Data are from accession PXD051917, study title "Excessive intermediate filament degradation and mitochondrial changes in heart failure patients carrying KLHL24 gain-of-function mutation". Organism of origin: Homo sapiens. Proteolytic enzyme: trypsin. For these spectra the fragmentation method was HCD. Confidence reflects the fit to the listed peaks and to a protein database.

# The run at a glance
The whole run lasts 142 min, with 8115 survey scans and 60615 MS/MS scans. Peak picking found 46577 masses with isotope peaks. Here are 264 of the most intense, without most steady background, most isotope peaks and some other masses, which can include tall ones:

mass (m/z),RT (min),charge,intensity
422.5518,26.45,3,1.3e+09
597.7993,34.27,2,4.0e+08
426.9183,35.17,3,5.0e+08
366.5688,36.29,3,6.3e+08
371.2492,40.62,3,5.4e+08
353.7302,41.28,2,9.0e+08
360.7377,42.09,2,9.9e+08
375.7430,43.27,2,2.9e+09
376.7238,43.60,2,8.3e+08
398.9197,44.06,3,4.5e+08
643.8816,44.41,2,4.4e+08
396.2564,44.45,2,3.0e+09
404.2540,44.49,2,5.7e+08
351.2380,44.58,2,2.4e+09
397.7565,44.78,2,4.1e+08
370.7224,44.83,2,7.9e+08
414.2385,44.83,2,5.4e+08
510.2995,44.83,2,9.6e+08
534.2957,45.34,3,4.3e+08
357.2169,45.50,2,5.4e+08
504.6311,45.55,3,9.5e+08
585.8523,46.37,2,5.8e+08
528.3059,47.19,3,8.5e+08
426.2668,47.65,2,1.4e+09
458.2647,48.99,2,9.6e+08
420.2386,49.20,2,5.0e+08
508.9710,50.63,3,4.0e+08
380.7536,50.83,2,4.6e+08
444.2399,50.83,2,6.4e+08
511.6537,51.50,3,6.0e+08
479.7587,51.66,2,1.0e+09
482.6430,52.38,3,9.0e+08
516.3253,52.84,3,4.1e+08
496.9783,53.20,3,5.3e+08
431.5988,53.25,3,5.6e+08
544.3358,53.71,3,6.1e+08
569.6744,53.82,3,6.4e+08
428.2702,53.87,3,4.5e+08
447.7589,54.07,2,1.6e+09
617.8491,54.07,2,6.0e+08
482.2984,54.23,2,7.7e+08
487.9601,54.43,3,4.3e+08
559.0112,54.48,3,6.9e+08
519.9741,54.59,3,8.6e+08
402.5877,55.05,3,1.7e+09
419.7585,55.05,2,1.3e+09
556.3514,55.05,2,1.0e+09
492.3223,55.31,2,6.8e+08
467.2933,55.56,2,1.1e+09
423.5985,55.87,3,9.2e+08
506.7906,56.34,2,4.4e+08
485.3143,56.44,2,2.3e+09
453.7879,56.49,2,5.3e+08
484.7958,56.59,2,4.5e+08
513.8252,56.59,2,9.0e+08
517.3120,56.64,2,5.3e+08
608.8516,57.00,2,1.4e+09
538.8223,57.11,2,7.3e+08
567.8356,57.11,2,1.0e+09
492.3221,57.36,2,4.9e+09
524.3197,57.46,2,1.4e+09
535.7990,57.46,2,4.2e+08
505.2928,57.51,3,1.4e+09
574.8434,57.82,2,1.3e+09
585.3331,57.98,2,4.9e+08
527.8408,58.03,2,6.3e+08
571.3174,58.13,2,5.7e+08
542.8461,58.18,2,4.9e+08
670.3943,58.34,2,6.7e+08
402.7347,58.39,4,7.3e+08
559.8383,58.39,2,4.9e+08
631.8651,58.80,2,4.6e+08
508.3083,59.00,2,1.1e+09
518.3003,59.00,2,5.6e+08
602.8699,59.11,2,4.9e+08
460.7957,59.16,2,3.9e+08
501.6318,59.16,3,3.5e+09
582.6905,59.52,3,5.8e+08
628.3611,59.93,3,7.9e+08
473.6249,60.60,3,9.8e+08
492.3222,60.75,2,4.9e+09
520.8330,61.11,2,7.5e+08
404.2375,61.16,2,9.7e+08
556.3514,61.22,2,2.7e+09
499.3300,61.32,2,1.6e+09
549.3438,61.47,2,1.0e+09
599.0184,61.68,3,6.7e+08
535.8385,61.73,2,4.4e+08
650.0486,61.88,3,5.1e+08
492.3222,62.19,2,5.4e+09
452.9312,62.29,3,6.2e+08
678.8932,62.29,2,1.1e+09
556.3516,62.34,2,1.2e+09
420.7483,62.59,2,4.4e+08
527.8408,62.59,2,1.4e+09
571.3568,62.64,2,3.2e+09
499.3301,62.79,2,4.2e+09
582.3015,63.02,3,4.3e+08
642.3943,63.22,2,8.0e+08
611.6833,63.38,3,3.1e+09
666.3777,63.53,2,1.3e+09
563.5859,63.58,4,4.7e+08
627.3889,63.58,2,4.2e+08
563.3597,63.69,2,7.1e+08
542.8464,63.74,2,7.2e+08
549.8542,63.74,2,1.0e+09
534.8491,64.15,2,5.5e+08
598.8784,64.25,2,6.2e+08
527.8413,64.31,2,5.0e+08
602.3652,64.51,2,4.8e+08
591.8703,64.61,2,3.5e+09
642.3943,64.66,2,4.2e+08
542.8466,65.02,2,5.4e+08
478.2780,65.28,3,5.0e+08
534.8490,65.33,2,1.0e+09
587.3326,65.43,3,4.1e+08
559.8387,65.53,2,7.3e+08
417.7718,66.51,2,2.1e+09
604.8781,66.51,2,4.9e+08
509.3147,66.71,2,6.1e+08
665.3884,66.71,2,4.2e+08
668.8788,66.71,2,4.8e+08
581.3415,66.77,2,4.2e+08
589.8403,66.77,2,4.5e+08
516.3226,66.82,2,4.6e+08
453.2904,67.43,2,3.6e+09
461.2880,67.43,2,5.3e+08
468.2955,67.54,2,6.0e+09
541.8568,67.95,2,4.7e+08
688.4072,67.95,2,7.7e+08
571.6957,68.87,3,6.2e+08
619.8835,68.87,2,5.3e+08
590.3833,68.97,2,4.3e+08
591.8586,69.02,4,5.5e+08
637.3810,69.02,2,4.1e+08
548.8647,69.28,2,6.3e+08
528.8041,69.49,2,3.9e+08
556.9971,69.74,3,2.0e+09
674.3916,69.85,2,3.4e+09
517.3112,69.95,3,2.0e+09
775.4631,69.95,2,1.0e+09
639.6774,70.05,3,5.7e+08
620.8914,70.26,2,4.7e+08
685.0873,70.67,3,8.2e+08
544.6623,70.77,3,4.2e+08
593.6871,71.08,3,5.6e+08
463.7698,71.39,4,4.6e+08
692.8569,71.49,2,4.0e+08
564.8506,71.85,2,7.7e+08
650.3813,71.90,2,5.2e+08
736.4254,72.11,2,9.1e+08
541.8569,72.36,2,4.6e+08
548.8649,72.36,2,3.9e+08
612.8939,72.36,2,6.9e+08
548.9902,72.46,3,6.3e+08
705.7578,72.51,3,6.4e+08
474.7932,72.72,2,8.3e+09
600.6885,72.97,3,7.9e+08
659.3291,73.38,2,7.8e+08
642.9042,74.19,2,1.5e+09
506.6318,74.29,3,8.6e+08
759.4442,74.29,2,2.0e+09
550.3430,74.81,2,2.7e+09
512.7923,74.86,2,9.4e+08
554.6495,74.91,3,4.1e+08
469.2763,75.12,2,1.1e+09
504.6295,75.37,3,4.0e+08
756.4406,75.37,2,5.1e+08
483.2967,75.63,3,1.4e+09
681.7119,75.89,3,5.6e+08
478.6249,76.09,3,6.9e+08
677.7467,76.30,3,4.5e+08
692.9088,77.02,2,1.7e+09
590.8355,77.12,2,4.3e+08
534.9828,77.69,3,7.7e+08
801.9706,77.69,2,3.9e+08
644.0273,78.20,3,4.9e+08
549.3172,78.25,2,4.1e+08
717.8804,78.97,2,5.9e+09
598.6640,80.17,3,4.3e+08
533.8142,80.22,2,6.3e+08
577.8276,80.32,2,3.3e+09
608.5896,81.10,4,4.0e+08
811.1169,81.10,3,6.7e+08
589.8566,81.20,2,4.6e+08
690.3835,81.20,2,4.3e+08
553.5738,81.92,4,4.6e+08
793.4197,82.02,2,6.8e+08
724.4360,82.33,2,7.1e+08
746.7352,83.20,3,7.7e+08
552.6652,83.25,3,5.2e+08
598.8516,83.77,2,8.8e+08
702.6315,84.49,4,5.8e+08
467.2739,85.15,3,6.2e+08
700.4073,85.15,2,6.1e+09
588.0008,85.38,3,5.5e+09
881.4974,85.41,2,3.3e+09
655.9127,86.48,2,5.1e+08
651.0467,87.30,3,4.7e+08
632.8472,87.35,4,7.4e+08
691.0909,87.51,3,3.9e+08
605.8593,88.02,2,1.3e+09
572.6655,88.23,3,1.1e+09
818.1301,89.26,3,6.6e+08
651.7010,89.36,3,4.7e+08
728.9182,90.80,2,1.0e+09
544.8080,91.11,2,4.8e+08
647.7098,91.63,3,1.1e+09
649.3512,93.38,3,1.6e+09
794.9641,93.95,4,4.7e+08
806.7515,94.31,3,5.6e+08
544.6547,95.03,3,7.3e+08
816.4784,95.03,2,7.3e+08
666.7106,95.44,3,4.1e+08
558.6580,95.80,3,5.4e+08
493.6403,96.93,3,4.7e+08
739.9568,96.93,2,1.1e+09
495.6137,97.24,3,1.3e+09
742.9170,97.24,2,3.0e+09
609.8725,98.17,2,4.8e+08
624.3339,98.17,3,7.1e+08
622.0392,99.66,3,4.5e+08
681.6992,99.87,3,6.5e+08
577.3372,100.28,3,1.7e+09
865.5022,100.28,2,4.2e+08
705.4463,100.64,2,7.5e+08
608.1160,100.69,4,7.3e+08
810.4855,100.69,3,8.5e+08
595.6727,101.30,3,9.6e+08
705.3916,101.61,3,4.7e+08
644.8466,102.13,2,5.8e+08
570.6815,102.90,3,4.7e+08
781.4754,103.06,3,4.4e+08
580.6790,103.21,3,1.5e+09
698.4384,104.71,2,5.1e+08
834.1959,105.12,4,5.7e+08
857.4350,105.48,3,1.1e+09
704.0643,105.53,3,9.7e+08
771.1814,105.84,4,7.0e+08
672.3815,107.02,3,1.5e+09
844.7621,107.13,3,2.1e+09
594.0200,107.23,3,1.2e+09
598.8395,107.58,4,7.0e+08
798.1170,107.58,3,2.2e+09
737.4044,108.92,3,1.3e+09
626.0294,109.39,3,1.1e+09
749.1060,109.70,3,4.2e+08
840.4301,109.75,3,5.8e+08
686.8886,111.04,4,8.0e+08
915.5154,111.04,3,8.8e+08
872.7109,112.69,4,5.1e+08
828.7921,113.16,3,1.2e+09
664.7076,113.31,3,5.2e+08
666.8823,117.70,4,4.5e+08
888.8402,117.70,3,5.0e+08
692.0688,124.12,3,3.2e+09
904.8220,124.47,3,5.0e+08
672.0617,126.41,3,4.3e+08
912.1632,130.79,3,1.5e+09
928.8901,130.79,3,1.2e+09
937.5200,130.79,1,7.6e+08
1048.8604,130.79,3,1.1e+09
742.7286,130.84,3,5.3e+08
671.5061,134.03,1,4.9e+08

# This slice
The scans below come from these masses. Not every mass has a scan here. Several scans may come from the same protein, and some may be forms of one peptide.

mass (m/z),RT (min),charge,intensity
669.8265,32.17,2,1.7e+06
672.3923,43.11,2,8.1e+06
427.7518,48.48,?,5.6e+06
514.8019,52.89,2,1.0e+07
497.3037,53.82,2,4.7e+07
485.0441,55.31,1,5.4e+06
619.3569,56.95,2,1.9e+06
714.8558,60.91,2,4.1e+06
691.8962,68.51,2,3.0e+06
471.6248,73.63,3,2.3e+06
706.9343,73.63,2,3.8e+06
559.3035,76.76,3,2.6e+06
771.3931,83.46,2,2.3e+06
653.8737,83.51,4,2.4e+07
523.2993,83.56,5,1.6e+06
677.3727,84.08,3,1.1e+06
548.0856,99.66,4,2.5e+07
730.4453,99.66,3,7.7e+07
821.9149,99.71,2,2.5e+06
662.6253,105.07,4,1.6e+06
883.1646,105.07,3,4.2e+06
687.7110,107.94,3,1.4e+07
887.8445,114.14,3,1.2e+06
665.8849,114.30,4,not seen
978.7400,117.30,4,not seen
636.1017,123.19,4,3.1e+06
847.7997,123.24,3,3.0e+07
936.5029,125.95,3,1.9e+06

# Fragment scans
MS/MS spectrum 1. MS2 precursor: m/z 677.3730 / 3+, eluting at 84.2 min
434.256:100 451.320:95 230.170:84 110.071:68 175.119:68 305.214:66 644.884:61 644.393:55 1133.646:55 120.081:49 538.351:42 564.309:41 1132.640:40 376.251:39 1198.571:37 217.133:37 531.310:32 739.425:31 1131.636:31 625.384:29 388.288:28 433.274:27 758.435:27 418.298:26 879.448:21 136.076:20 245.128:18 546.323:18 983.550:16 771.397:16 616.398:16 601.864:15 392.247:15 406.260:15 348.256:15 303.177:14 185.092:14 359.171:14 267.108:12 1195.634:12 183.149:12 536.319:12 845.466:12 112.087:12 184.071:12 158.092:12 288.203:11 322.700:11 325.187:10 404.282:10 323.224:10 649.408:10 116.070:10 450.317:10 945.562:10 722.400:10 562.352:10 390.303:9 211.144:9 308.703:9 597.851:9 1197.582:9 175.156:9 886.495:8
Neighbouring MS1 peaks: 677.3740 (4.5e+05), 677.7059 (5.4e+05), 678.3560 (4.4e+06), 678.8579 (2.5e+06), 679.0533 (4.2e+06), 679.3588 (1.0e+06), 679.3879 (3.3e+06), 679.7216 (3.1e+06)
Assignment: (+304.21)-EPINSTTPFNSSK(+304.21)
ID confidence: 99%
Alternative assignments: none
Matched peaks: 120.081 imm(F), 305.214 whole tag, 325.187 internal-PIN, 359.171 internal-PFN, 406.260 a1, 434.256 b1, 451.320 y1, 531.310 b2, 538.351 y2, 616.398 a3, 625.384 y3, 644.393 b3, 722.400 y4-17, 739.425 y4, 758.435 b4, 845.466 b5, 886.495 y5, 983.550 y6

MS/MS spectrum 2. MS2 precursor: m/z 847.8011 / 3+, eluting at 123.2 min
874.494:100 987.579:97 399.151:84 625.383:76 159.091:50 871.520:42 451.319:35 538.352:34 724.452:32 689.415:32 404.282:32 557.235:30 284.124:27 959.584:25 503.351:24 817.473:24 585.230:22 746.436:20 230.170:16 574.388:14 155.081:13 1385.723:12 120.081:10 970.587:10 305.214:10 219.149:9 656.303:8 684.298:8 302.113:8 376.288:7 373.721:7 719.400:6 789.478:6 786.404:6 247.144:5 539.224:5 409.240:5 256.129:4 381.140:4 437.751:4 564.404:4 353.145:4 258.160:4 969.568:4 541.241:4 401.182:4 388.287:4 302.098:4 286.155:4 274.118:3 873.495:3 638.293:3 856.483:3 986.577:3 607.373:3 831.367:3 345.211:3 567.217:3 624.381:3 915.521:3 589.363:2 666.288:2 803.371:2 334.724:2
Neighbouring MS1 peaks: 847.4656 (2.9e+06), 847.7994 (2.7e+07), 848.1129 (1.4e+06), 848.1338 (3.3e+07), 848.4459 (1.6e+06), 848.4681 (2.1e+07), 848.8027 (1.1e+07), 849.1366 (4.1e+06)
Assignment: (+304.21)-VVADGAGLPGEDWVFVSSK(+304.21)
ID confidence: 99%
Alternative assignments: none
Matched peaks: 120.081 imm(F), 155.081 internal-PG, 159.091 imm(W), 219.149 internal-VF-28, 247.144 internal-VF, 258.160 internal-WV-28, 274.118 internal-DW-28, 284.124 internal-PGE, 286.155 internal-WV, 302.098 internal-GED, 302.113 internal-DW, 305.214 whole tag, 376.288 a1, 399.151 internal-PGED, 401.182 internal-DWV, 404.282 b1, 451.319 y1, 503.351 b2, 538.352 y2, 574.388 b3, 585.230 internal-PGEDW, 607.373 y3-18, 625.383 y3, 684.298 internal-PGEDWV, 689.415 b4, 724.452 y4, 746.436 b5, 789.478 a6, 817.473 b6, 856.483 b7-18, 871.520 y5, 874.494 b7, 959.584 a8, 969.568 b8-18, 970.587 y6, 987.579 b8, 1385.723 b12

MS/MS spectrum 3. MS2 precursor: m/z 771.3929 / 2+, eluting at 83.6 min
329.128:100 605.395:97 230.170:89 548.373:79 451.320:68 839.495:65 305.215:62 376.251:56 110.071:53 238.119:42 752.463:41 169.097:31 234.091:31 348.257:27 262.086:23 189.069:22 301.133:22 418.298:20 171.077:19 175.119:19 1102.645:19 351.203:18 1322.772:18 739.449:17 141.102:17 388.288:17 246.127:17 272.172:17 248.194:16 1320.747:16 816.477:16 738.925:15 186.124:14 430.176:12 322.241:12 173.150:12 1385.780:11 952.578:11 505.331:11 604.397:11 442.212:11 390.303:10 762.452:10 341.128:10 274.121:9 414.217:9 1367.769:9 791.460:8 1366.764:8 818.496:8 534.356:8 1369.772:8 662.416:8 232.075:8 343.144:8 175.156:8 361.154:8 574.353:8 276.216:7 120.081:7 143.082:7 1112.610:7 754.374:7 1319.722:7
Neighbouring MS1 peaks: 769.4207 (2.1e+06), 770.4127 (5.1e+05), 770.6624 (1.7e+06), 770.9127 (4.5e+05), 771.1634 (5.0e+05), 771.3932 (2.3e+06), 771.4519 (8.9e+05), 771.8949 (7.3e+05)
Assignment: C(+57.02)TPAC(+57.02)ISFGPK(+304.21)
ID confidence: 99%
Alternative assignments: none
Matched peaks: 120.081 imm(F), 234.091 a2, 262.086 b2, 305.215 whole tag, 329.128 internal-PAC(+57.02), 341.128 b3-18, 343.144 internal-C(+57.02)IS-18, 361.154 internal-C(+57.02)IS, 430.176 b4, 442.212 internal-PAC(+57.02)I, 451.320 y1, 548.373 y2, 605.395 y3, 752.463 y4, 839.495 y5, 952.578 y6, 1112.610 y7

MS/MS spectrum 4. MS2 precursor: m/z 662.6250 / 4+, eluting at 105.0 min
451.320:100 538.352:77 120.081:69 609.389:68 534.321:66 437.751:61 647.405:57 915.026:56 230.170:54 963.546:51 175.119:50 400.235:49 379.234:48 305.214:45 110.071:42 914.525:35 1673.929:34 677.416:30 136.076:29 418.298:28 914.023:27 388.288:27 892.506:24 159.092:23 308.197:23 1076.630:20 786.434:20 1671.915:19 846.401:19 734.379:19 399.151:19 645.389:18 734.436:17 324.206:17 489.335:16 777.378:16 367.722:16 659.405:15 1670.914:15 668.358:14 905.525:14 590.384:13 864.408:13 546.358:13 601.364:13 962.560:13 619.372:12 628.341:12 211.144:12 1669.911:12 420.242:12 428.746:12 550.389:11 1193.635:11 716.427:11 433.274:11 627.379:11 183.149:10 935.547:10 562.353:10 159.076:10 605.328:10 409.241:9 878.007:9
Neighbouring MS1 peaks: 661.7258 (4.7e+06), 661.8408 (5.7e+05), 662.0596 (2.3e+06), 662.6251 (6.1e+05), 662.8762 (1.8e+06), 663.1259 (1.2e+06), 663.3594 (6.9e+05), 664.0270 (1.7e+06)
Assignment: (+304.21)-TGALSTGALPPLAPEGDSVASK(+304.21)
ID confidence: 90%
Alternative assignments: none
Matched peaks: 305.214 whole tag, 308.197 internal-LPP, 379.234 internal-ALPP, 399.151 internal-PEGD, 451.320 y1, 534.321 b3, 538.352 y2, 605.328 internal-PPLAPE, 609.389 y3, 647.405 b4, 716.427 b5-18, 734.436 b5, 786.434 y13(2+), 892.506 b7, 935.547 a8, 963.546 b8, 1076.630 b9, 1193.635 y9

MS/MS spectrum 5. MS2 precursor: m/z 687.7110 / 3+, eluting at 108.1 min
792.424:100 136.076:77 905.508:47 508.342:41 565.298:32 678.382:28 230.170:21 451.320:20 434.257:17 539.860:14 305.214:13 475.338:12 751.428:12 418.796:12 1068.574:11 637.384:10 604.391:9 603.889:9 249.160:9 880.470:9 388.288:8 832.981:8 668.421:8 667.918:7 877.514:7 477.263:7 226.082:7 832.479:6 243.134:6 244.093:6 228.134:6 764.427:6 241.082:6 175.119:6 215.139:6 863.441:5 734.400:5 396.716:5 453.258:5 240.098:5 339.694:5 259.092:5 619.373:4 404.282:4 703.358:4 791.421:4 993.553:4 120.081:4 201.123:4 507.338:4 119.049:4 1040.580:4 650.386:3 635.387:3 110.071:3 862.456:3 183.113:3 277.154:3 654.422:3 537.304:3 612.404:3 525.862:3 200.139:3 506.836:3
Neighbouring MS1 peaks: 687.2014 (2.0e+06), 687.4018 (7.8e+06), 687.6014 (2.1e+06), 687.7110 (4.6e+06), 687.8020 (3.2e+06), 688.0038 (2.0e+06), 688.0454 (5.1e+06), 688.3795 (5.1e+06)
Assignment: (+304.21)-EMLNLYIENEGK(+304.21)
ID confidence: 99%
Alternative assignments: none
Matched peaks: 136.076 imm(Y), 200.139 internal-LN-28, 215.139 internal-IE-28, 226.082 internal-EN-18, 228.134 internal-LN, 243.134 internal-IE, 244.093 internal-EN, 249.160 internal-LY-28, 277.154 internal-LY, 305.214 whole tag, 434.257 b1, 451.320 y1, 508.342 y2, 537.304 a2, 565.298 b2, 619.373 y3-18, 637.384 y3, 650.386 a3, 678.382 b3, 734.400 y4-17, 751.428 y4, 764.427 a4, 792.424 b4, 862.456 y5-18, 863.441 y5-17, 877.514 a5, 880.470 y5, 905.508 b5, 993.553 y6, 1040.580 a6, 1068.574 b6

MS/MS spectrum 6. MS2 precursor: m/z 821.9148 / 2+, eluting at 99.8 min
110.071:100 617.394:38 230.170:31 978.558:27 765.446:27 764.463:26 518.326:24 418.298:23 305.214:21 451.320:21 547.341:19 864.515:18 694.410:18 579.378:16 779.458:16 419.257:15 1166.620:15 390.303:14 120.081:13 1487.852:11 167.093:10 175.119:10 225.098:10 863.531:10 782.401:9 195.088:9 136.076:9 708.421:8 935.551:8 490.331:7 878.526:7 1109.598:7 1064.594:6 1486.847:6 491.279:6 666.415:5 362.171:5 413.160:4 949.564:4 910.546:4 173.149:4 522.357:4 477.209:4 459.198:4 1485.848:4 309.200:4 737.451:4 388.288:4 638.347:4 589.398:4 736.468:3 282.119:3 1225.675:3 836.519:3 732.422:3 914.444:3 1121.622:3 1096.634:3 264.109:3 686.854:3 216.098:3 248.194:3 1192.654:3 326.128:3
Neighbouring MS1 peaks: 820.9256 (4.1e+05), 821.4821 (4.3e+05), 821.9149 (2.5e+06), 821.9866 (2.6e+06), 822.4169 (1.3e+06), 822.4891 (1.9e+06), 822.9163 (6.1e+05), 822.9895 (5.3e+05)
Assignment: (+304.21)-NVVFVDMGHSAY
ID confidence: 99%
Alternative assignments: none
Matched peaks: 110.071 imm(H), 120.081 imm(F), 136.076 imm(Y), 167.093 internal-GH-28, 195.088 internal-GH, 225.098 internal-HS, 264.109 internal-GHS-18, 282.119 internal-GHS, 305.214 whole tag, 326.128 internal-MGH, 362.171 internal-FVD, 413.160 internal-MGHS, 419.257 b1, 459.198 y4-18, 477.209 y4, 490.331 a2, 518.326 b2, 589.398 a3, 617.394 b3, 686.854 b10-18(2+), 736.468 a4, 764.463 b4, 863.531 b5, 978.558 b6, 1109.598 b7, 1166.620 b8

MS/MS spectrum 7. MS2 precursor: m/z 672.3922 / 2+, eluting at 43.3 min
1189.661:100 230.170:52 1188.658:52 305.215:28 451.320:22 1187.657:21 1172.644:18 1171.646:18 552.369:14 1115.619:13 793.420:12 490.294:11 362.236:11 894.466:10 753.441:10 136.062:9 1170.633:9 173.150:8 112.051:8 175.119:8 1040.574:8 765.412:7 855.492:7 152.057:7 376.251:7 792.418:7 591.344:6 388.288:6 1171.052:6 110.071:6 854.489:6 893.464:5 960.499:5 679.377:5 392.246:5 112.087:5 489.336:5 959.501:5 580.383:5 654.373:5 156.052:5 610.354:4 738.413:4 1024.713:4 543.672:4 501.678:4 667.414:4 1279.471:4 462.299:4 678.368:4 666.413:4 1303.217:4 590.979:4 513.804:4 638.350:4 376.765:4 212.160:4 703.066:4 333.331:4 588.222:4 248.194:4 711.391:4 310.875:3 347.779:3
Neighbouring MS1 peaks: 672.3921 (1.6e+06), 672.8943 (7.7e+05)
Assignment: (+304.21)-GQTSNTK(+304.21)
ID confidence: 99%
Alternative assignments: none
Matched peaks: 305.215 whole tag, 362.236 b1, 451.320 y1, 462.299 a2, 490.294 b2, 552.369 y2, 591.344 b3, 666.413 y3, 678.368 b4, 753.441 y4, 792.418 b5, 854.489 y5, 893.464 b6

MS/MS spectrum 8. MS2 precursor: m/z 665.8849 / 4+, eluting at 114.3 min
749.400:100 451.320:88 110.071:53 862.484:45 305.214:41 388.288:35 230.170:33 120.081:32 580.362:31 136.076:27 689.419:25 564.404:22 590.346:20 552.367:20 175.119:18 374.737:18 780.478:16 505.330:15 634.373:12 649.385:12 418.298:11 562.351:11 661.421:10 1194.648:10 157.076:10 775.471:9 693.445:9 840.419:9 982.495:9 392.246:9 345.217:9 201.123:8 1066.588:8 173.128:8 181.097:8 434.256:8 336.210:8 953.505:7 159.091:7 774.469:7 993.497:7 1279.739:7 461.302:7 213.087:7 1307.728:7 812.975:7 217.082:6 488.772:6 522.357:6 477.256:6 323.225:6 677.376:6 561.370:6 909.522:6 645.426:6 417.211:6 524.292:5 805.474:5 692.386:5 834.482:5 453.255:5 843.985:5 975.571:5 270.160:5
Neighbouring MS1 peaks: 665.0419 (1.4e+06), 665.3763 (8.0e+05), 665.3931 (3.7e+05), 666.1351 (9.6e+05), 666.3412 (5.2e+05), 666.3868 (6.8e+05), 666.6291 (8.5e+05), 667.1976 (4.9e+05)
Assignment: (+304.21)-SLEDLLSEK(+304.21)QESLEK(+304.21)
ID confidence: 99%
Alternative assignments: none
Matched peaks: 305.214 whole tag, 392.246 b1, 451.320 y1, 505.330 b2, 562.351 y2-18, 580.362 y2, 634.373 b3, 649.385 internal-SEK(+304.21), 693.445 y3, 749.400 b4, 780.478 y4, 834.482 y9-18(2+), 862.484 b5, 909.522 y5, 975.571 b6

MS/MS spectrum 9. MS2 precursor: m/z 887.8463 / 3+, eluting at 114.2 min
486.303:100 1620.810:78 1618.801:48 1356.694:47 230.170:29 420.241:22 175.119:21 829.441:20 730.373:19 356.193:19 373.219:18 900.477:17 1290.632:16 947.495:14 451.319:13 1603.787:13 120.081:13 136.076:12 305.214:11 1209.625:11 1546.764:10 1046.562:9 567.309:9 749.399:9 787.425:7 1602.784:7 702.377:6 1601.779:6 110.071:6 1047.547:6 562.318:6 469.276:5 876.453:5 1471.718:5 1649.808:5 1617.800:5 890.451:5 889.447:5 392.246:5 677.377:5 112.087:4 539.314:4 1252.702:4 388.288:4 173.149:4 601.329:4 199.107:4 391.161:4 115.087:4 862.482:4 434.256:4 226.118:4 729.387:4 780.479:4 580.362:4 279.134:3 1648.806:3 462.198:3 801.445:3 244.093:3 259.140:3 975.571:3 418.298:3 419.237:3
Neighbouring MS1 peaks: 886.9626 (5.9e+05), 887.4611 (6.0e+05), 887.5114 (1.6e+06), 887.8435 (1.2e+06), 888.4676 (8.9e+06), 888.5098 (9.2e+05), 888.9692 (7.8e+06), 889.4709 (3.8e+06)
Assignment: (+304.21)-SLEDLLSEK(+304.21)QESLEK(+304.21) with an M+1 precursor
ID confidence: 85%
Alternative assignments: none
Matched peaks: 305.214 whole tag, 392.246 b1, 451.319 y1, 580.362 y2, 749.399 b4, 780.479 y4, 862.482 b5, 975.571 b6

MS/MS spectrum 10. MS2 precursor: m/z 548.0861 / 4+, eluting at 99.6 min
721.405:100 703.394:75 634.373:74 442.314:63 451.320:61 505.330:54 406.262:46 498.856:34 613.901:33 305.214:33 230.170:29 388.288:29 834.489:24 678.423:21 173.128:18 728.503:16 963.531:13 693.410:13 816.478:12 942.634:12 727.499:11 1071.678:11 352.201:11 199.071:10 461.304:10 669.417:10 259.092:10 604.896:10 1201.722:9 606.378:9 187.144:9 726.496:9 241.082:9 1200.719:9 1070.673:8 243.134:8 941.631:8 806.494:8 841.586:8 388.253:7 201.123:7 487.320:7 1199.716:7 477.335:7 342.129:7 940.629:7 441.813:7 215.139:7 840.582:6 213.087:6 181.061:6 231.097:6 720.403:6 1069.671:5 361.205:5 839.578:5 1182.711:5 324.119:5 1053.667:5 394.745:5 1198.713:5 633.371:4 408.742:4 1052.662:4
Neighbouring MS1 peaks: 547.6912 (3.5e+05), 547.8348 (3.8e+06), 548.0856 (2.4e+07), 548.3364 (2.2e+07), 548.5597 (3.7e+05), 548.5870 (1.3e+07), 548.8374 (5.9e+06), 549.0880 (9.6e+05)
Assignment: (+304.21)-TVESLEETLK(+304.21)K(+304.21)
ID confidence: 99%
Alternative assignments: none
Matched peaks: 173.128 internal-SL-28, 187.144 internal-TL-28, 201.123 internal-SL, 213.087 internal-ET-18, 215.139 internal-TL, 231.097 internal-ET, 241.082 internal-EE-18, 243.134 internal-LE, 259.092 internal-EE, 305.214 whole tag, 406.262 b1, 442.314 y2(2+), 451.320 y1, 477.335 a2, 487.320 b2-18, 498.856 y3(2+), 505.330 b2, 604.896 y5-18(2+), 606.378 a3, 613.901 y5(2+), 634.373 b3, 669.417 y6-18(2+), 678.423 y6(2+), 693.410 a4, 703.394 b4-18, 721.405 b4, 806.494 a5, 816.478 b5-18, 834.489 b5, 963.531 b6

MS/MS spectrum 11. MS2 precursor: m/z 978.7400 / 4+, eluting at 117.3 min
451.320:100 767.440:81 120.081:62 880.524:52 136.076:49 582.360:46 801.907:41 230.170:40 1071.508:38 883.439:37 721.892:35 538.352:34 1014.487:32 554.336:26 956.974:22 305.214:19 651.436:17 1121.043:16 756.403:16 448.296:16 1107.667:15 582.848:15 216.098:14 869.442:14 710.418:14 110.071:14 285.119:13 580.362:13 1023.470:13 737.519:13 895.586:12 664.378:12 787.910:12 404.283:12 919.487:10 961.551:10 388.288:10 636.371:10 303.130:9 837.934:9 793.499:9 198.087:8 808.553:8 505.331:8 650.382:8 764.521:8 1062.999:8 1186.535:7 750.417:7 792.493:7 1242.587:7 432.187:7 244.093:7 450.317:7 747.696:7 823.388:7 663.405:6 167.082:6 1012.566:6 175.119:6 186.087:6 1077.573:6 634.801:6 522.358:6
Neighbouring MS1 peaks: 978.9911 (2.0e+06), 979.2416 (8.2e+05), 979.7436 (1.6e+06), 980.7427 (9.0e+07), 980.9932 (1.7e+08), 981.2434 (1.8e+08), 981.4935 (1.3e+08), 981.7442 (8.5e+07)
Assignment: (+304.21)-K(+304.21)ASPDGYDC(+57.02)YFDNVGGEFSNTVIGQMK(+304.21)
ID confidence: 99%
Alternative assignments: none
Matched peaks: 120.081 imm(F), 136.076 imm(Y), 186.087 internal-GQ, 198.087 internal-NT-18, 216.098 internal-NT, 244.093 internal-GGE, 285.119 internal-SNT-18, 303.130 internal-SNT, 305.214 whole tag, 448.296 b3(2+), 451.320 y1, 554.336 b5(2+), 582.360 y2, 582.848 b6(2+), 664.378 b7(2+), 710.418 y3, 721.892 b8(2+), 737.519 b1, 750.417 y4-17, 767.440 y4, 801.907 b9(2+), 808.553 b2, 880.524 y5, 883.439 b10(2+), 895.586 b3, 956.974 b11(2+), 1014.487 b12(2+), 1062.999 b13-17(2+), 1071.508 b13(2+), 1107.667 b5, 1121.043 b14(2+), 1242.587 b17(2+)

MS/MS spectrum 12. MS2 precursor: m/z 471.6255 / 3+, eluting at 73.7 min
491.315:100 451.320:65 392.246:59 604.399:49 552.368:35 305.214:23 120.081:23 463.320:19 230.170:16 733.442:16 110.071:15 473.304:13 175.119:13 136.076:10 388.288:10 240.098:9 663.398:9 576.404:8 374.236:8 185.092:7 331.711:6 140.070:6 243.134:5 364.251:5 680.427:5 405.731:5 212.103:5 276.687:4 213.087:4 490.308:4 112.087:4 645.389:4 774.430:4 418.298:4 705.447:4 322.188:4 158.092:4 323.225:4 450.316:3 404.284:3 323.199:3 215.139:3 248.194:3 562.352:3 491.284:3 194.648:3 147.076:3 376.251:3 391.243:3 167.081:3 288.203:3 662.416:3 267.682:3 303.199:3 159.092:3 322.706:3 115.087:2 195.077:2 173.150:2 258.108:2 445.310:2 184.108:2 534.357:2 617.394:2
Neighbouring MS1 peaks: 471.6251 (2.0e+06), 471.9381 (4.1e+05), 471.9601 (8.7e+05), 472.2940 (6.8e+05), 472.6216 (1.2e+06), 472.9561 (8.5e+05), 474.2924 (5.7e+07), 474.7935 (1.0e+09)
Assignment: (+304.21)-SVLEQTK(+304.21)
ID confidence: 99%
Alternative assignments: none
Matched peaks: 215.139 internal-LE-28, 240.098 internal-EQ-18, 243.134 internal-LE, 258.108 internal-EQ, 267.682 y2-18(2+), 276.687 y2(2+), 305.214 whole tag, 331.711 y3-18(2+), 364.251 a1, 392.246 b1, 451.320 y1, 463.320 a2, 473.304 b2-18, 491.315 b2, 534.357 y2-18, 552.368 y2, 576.404 a3, 604.399 b3, 662.416 y3-18, 663.398 y3-17, 680.427 y3, 705.447 a4, 733.442 b4

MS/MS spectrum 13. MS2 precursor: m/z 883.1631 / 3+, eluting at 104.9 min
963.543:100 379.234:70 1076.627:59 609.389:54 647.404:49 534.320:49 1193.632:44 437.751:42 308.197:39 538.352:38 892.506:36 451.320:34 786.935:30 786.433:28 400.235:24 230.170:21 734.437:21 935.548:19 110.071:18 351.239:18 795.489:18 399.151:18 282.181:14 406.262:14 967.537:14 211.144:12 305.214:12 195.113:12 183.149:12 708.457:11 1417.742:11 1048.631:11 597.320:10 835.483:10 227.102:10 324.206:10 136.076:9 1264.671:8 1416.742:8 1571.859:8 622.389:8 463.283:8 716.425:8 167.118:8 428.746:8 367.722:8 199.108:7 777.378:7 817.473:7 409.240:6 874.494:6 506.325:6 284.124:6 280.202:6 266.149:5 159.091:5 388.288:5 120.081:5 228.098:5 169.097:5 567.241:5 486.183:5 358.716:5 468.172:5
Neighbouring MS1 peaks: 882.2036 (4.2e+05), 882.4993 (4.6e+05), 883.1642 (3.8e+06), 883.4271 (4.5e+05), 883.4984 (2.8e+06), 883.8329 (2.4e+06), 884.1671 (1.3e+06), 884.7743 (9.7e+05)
The same neutral mass as scan 4, at another charge and at about the same time. Recurring here: that scan's b7, b8, b9, y1, y2, y3, y9 and y13(2+).
Assignment: (+304.21)-TGALSTGALPPLAPEGDSVASK(+304.21)
ID confidence: 99%
Alternative assignments: none
Matched peaks: 167.118 internal-PP-28, 169.097 internal-AP, 183.149 internal-LP-28, 195.113 internal-PP, 199.108 internal-PE-28, 211.144 internal-LP, 227.102 internal-PE, 282.181 internal-ALP, 284.124 internal-PEG, 305.214 whole tag, 308.197 internal-LPP, 379.234 internal-ALPP, 399.151 internal-PEGD, 406.262 b1, 451.320 y1, 463.283 b2, 486.183 internal-PEGDS, 506.325 a3, 534.320 b3, 538.352 y2, 597.320 y9(2+), 609.389 y3, 647.404 b4, 708.457 y4, 716.425 b5-18, 734.437 b5, 786.433 y13(2+), 786.935 y13(2+) isotope, 795.489 y5, 817.473 b6-18, 835.483 b6, 874.494 b7-18, 892.506 b7, 935.548 a8, 963.543 b8, 967.537 y7, 1048.631 a9, 1076.627 b9, 1193.632 y9, 1264.671 y10, 1571.859 y13

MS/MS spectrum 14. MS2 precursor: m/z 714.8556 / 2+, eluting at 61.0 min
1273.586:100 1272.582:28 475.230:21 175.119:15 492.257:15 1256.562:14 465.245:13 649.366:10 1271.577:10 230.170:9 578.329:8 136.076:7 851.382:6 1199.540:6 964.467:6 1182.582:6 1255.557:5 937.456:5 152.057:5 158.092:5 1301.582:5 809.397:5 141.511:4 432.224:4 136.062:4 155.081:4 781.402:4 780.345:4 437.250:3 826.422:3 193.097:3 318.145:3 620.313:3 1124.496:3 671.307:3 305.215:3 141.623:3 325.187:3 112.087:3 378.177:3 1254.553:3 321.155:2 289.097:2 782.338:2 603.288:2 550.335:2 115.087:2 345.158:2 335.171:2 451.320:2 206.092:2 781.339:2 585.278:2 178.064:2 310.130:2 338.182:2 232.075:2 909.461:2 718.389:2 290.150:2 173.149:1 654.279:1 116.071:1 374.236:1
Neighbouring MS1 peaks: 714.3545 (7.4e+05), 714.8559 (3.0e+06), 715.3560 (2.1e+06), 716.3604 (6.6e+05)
Assignment: (+304.21)-C(+57.02)IAC(+57.02)QPGYR
ID confidence: 99%
Alternative assignments: none
Matched peaks: 112.087 imm(R-17), 136.076 imm(Y), 158.092 y1-17, 175.119 y1, 305.215 whole tag, 318.145 internal-PGY, 321.155 y2-17, 338.182 y2, 345.158 internal-IAC(+57.02), 378.177 y3-17, 437.250 a1, 465.245 b1, 475.230 y4-17, 492.257 y4, 550.335 a2, 578.329 b2, 603.288 y5-17, 620.313 y5, 649.366 b3, 780.345 y6, 781.402 a4, 809.397 b4, 851.382 y7, 909.461 a5, 937.456 b5, 964.467 y8

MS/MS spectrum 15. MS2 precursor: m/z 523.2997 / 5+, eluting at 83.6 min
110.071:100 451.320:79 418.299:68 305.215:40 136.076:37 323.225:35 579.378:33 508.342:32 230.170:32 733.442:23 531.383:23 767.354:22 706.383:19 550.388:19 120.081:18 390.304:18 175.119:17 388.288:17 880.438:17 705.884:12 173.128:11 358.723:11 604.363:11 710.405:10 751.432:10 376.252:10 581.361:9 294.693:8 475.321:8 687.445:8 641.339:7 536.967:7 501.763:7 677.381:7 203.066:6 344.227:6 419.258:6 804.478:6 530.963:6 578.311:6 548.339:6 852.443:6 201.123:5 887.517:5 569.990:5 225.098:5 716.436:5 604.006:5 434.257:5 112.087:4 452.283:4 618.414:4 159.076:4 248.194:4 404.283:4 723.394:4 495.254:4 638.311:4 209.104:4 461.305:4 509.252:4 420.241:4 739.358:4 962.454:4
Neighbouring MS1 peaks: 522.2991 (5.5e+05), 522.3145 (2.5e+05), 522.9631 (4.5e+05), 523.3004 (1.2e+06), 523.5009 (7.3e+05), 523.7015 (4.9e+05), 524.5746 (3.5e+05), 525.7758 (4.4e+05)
Assignment: (+304.21)-LLSDATVEK(+304.21)DESHAGK(+304.21)
ID confidence: 99%
Alternative assignments: none
Matched peaks: 110.071 imm(H), 173.128 internal-LS-28, 201.123 internal-LS, 203.066 internal-SD, 209.104 internal-HA, 225.098 internal-SH, 305.215 whole tag, 358.723 y4(2+), 390.304 a1, 418.299 b1, 451.320 y1, 508.342 y2, 531.383 b2, 536.967 y9(3+), 548.339 internal-K(+304.21)D, 569.990 y10(3+), 579.378 y3, 618.414 b3, 677.381 internal-EK(+304.21)D, 716.436 y4, 733.442 b4, 804.478 b5, 887.517 b6-18

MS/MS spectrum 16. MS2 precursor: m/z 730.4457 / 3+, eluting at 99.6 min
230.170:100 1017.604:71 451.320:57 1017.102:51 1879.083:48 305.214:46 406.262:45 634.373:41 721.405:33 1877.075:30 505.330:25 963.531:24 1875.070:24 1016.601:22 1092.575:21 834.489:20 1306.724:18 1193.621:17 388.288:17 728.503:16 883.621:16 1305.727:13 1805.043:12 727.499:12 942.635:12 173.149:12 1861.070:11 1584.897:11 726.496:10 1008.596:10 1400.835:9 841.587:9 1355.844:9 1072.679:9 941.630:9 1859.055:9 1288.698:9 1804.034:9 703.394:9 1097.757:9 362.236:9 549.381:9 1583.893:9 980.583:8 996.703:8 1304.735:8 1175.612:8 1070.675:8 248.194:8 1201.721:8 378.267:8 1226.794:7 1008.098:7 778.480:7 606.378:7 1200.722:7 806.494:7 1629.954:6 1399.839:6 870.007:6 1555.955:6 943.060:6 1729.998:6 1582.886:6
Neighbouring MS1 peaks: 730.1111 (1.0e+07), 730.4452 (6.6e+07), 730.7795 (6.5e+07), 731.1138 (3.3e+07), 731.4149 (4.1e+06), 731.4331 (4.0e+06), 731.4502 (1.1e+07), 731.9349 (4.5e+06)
The same neutral mass as scan 10, at another charge and at about the same time. Shared peaks include that scan's b1, b2, b3, b4, b5, b6 and y1.
Assignment: (+304.21)-TVESLEETLK(+304.21)K(+304.21)
ID confidence: 99%
Alternative assignments: none
Matched peaks: 305.214 whole tag, 378.267 a1, 406.262 b1, 451.320 y1, 505.330 b2, 549.381 y4(2+), 606.378 a3, 634.373 b3, 703.394 b4-18, 721.405 b4, 778.480 y8(2+), 806.494 a5, 834.489 b5, 870.007 b10(2+), 883.621 y2, 963.531 b6, 996.703 y3, 1092.575 b7, 1097.757 y4, 1175.612 b8-18, 1193.621 b8, 1226.794 y5, 1288.698 b9-18, 1355.844 y6, 1555.955 y8

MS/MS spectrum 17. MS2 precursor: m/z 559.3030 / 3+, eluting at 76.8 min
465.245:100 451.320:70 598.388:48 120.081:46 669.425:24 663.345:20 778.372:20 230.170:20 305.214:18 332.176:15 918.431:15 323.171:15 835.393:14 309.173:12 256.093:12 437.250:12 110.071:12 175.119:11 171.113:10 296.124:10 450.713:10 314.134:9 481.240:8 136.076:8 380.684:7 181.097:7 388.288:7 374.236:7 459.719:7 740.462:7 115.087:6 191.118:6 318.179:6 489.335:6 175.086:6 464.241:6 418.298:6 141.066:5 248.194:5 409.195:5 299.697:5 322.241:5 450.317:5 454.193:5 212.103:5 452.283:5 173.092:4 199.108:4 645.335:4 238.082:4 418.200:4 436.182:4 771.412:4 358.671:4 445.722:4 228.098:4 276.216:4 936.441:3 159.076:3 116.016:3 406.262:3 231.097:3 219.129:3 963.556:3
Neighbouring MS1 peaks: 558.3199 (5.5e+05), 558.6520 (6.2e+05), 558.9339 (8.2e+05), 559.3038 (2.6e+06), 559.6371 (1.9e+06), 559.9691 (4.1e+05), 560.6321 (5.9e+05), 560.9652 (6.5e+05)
Assignment: (+304.21)-C(+57.02)PTDGTAAFK(+304.21)
ID confidence: 99%
Alternative assignments: none
Matched peaks: 120.081 imm(F), 141.066 internal-GT-18, 159.076 internal-GT, 171.113 internal-PT-28, 173.092 internal-TA, 181.097 internal-PT-18, 199.108 internal-PT, 296.124 internal-PTD-18, 299.697 y2(2+), 305.214 whole tag, 314.134 internal-PTD, 437.250 a1, 451.320 y1, 465.245 b1, 598.388 y2, 645.335 b3-18, 663.345 b3, 669.425 y3, 740.462 y4, 778.372 b4, 835.393 b5, 918.431 b6-18, 936.441 b6

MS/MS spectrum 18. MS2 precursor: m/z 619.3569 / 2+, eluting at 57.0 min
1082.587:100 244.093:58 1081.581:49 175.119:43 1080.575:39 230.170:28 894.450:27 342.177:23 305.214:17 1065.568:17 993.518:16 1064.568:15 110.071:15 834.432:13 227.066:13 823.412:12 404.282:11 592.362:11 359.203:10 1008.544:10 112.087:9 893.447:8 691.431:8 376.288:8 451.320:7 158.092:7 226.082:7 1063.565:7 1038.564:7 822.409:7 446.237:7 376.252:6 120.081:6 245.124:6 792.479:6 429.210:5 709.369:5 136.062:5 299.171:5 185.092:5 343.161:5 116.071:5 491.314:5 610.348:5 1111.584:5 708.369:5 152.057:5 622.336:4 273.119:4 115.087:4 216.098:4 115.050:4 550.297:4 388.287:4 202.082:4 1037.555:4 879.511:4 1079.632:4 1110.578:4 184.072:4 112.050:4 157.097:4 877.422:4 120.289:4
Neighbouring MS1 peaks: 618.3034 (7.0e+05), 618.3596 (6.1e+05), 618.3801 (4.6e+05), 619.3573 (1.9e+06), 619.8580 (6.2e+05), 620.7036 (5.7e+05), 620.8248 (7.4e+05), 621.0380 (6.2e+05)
Assignment: (+304.21)-VSTVTSPSR
ID confidence: 99%
Alternative assignments: none
Matched peaks: 112.087 imm(R-17), 158.092 y1-17, 175.119 y1, 245.124 y2-17, 305.214 whole tag, 342.177 y3-17, 359.203 y3, 376.288 a1, 404.282 b1, 429.210 y4-17, 446.237 y4, 491.314 b2, 592.362 b3, 610.348 precursor-18(2+), 691.431 b4, 792.479 b5, 834.432 y8, 879.511 b6

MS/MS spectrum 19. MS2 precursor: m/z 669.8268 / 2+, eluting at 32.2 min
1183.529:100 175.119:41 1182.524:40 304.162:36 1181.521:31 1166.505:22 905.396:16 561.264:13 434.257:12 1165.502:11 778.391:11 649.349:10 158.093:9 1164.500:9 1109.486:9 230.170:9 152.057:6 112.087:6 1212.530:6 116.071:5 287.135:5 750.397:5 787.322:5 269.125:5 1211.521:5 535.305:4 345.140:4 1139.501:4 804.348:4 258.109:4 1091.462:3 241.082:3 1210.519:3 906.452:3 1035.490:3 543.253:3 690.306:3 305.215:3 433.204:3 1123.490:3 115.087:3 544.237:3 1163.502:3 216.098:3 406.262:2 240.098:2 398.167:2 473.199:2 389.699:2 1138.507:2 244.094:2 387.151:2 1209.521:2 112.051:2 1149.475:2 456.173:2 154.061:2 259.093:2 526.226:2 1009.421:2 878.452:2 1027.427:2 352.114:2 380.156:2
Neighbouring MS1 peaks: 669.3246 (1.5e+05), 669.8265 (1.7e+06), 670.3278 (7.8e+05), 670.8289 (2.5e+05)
Assignment: (+304.21)-ETNEQEER
ID confidence: 99%
Alternative assignments: none
Matched peaks: 112.087 imm(R-17), 158.093 y1-17, 175.119 y1, 287.135 y2-17, 304.162 y2, 305.215 whole tag, 345.140 internal-TNE, 387.151 internal-EQE, 406.262 a1, 433.204 y3, 434.257 b1, 473.199 internal-TNEQ, 535.305 b2, 543.253 y4-18, 544.237 y4-17, 561.264 y4, 649.349 b3, 690.306 y5, 750.397 a4, 778.391 b4, 787.322 y6-17, 804.348 y6, 878.452 a5, 905.396 y7, 906.452 b5, 1035.490 b6

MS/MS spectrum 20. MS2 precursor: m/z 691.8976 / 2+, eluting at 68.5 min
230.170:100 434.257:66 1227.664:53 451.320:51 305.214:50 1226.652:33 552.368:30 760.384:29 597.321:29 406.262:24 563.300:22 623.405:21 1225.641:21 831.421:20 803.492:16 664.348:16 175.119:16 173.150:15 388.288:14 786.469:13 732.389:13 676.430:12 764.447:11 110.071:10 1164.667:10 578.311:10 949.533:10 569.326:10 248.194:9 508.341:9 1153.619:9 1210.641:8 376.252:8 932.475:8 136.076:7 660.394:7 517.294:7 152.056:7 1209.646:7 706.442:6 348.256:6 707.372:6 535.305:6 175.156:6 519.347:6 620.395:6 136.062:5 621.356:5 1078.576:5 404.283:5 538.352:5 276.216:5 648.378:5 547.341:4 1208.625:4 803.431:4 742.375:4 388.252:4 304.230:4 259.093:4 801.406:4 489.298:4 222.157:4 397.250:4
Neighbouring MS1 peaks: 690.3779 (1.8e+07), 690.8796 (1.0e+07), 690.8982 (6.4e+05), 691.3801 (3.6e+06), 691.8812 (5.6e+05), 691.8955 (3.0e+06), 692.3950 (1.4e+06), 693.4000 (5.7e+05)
Assignment: (+304.21)-EIC(+57.02)PAGK(+304.21)
ID confidence: 90%
Alternative assignments: none
Matched peaks: 305.214 whole tag, 406.262 a1, 434.257 b1, 451.320 y1, 508.341 y2, 519.347 a2, 547.341 b2, 676.430 y4, 707.372 b3, 932.475 b6

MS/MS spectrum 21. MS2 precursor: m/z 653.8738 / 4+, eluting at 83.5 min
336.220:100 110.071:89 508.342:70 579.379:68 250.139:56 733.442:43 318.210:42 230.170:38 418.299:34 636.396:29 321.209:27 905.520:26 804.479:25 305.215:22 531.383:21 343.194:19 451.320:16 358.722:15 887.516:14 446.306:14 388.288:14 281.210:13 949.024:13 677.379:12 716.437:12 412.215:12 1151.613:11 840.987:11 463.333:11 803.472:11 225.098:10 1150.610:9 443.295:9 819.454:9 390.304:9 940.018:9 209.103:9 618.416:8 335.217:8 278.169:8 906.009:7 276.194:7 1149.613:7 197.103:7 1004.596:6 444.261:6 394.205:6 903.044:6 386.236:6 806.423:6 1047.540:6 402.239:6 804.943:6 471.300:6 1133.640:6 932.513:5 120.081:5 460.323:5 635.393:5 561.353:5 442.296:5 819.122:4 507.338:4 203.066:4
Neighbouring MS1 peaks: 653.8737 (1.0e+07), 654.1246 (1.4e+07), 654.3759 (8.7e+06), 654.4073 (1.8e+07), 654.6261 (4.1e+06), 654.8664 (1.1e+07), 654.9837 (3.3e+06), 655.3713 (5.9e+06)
The same neutral mass as scan 15, at another charge and at about the same time. Shared peaks include that scan's b3, b4, b5, y1, y2, y3, y4 and y4(2+).
Assignment: (+304.21)-LLSDATVEK(+304.21)DESHAGK(+304.21)
ID confidence: 99%
Alternative assignments: none
Matched peaks: 110.071 imm(H), 197.103 internal-SH-28, 203.066 internal-SD, 209.103 internal-HA, 225.098 internal-SH, 305.215 whole tag, 358.722 y4(2+), 390.304 a1, 402.239 y5(2+), 418.299 b1, 451.320 y1, 508.342 y2, 531.383 b2, 579.379 y3, 618.416 b3, 677.379 internal-EK(+304.21)D, 716.437 y4, 733.442 b4, 803.472 y5, 804.479 b5, 804.943 y9(2+), 806.423 internal-EK(+304.21)DE, 840.987 b10(2+), 887.516 b6-18, 905.520 b6, 932.513 y6, 940.018 b12-18(2+), 949.024 b12(2+), 1004.596 b7, 1047.540 y7, 1133.640 b8

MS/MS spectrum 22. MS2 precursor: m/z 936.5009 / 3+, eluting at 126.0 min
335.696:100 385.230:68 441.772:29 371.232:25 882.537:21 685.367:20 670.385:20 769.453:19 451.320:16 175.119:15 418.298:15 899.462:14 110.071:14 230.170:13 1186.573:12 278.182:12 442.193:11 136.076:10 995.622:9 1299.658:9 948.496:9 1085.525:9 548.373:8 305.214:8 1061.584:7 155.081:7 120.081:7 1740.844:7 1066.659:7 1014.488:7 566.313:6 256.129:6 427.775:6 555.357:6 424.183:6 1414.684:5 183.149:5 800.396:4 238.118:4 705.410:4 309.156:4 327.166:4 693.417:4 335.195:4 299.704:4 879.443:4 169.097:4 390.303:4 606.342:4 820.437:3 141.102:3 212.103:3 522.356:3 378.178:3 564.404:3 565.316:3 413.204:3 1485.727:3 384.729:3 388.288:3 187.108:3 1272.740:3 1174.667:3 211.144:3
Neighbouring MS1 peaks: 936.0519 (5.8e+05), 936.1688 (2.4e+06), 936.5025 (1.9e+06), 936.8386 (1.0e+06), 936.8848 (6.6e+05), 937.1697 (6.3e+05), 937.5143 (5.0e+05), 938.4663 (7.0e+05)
Assignment: (+304.21)-LHDVLIAPGTADLTADVDFSYLR with an M+1 precursor
ID confidence: 99%
Alternative assignments: none
Matched peaks: 110.071 imm(H), 120.081 imm(F), 136.076 imm(Y), 141.102 internal-AP-28, 155.081 internal-PG, 169.097 internal-AP, 175.119 y1, 238.118 internal-PGT-18, 256.129 internal-PGT, 278.182 b2(2+), 305.214 whole tag, 327.166 internal-APGT, 335.696 b3(2+), 385.230 b4(2+), 390.303 a1, 418.298 b1, 441.772 b5(2+), 442.193 internal-PGTAD, 555.357 b2, 670.385 b3, 685.367 y5, 769.453 b4, 800.396 y6, 882.537 b5, 899.462 y7, 995.622 b6, 1014.488 y8, 1066.659 b7, 1085.525 y9, 1186.573 y10, 1299.658 y11, 1414.684 y12, 1485.727 y13, 1740.844 y16

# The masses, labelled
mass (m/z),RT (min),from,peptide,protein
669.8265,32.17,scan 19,(+304.21)-ETNEQEER,AHCTF1
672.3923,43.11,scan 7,(+304.21)-GQTSNTK(+304.21),AHCTF1
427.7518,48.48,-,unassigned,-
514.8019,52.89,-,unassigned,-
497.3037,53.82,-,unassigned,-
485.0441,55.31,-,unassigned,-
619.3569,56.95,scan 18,(+304.21)-VSTVTSPSR,AHCTF1
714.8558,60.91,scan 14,(+304.21)-C(+57.02)IAC(+57.02)QPGYR,LTBP3
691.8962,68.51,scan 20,(+304.21)-EIC(+57.02)PAGK(+304.21),LTBP3
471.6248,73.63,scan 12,(+304.21)-SVLEQTK(+304.21),HSPA4
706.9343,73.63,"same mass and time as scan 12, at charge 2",(+304.21)-SVLEQTK(+304.21),HSPA4
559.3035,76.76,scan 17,(+304.21)-C(+57.02)PTDGTAAFK(+304.21),LTBP3
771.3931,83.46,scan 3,C(+57.02)TPAC(+57.02)ISFGPK(+304.21),HSPA4
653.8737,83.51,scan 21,(+304.21)-LLSDATVEK(+304.21)DESHAGK(+304.21),FAM50A
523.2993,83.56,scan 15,(+304.21)-LLSDATVEK(+304.21)DESHAGK(+304.21),FAM50A
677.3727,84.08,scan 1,(+304.21)-EPINSTTPFNSSK(+304.21),AHCTF1
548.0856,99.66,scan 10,(+304.21)-TVESLEETLK(+304.21)K(+304.21),PTGR1
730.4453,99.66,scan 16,(+304.21)-TVESLEETLK(+304.21)K(+304.21),PTGR1
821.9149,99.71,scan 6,(+304.21)-NVVFVDMGHSAY,HSPA4
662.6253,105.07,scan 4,(+304.21)-TGALSTGALPPLAPEGDSVASK(+304.21),LTBP3
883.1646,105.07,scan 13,(+304.21)-TGALSTGALPPLAPEGDSVASK(+304.21),LTBP3
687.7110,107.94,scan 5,(+304.21)-EMLNLYIENEGK(+304.21),HSPA4
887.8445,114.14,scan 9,(+304.21)-SLEDLLSEK(+304.21)QESLEK(+304.21) with an M+1 precursor,MTUS1
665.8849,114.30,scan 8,(+304.21)-SLEDLLSEK(+304.21)QESLEK(+304.21),MTUS1
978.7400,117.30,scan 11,(+304.21)-K(+304.21)ASPDGYDC(+57.02)YFDNVGGEFSNTVIGQMK(+304.21),PTGR1
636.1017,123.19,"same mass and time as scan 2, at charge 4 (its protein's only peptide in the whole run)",(+304.21)-VVADGAGLPGEDWVFVSSK(+304.21),GFUS (rests on one peptide)
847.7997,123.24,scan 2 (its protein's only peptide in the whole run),(+304.21)-VVADGAGLPGEDWVFVSSK(+304.21),GFUS (rests on one peptide)
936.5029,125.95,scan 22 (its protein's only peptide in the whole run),(+304.21)-LHDVLIAPGTADLTADVDFSYLR with an M+1 precursor,NDUFAF7 (rests on one peptide)

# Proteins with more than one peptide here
- Scans 1, 7, 18 and 19: 4 peptides of Protein ELYS (AHCTF1, Q8WYP5). These scans cover residues 344-350, 1070-1082, 1893-1901 and 2076-2083 of its 2266 residues.
- Scans 3, 5, 6 and 12: 4 peptides of Heat shock 70 kDa protein 4 (HSPA4, P34932). These scans cover residues 34-44, 197-208, 323-329 and 592-603 of its 840 residues.
- Scans 4, 13, 14, 17 and 20: 4 peptides of Latent-transforming growth factor beta-binding protein 3 (LTBP3, Q9NS15). These scans cover residues 161-182, 443-459 and 727-735 of its 1303 residues.
- Scans 10, 11 and 16: 2 peptides of Prostaglandin reductase 1 (PTGR1, Q14914). These scans cover residues 195-231 of its 329 residues.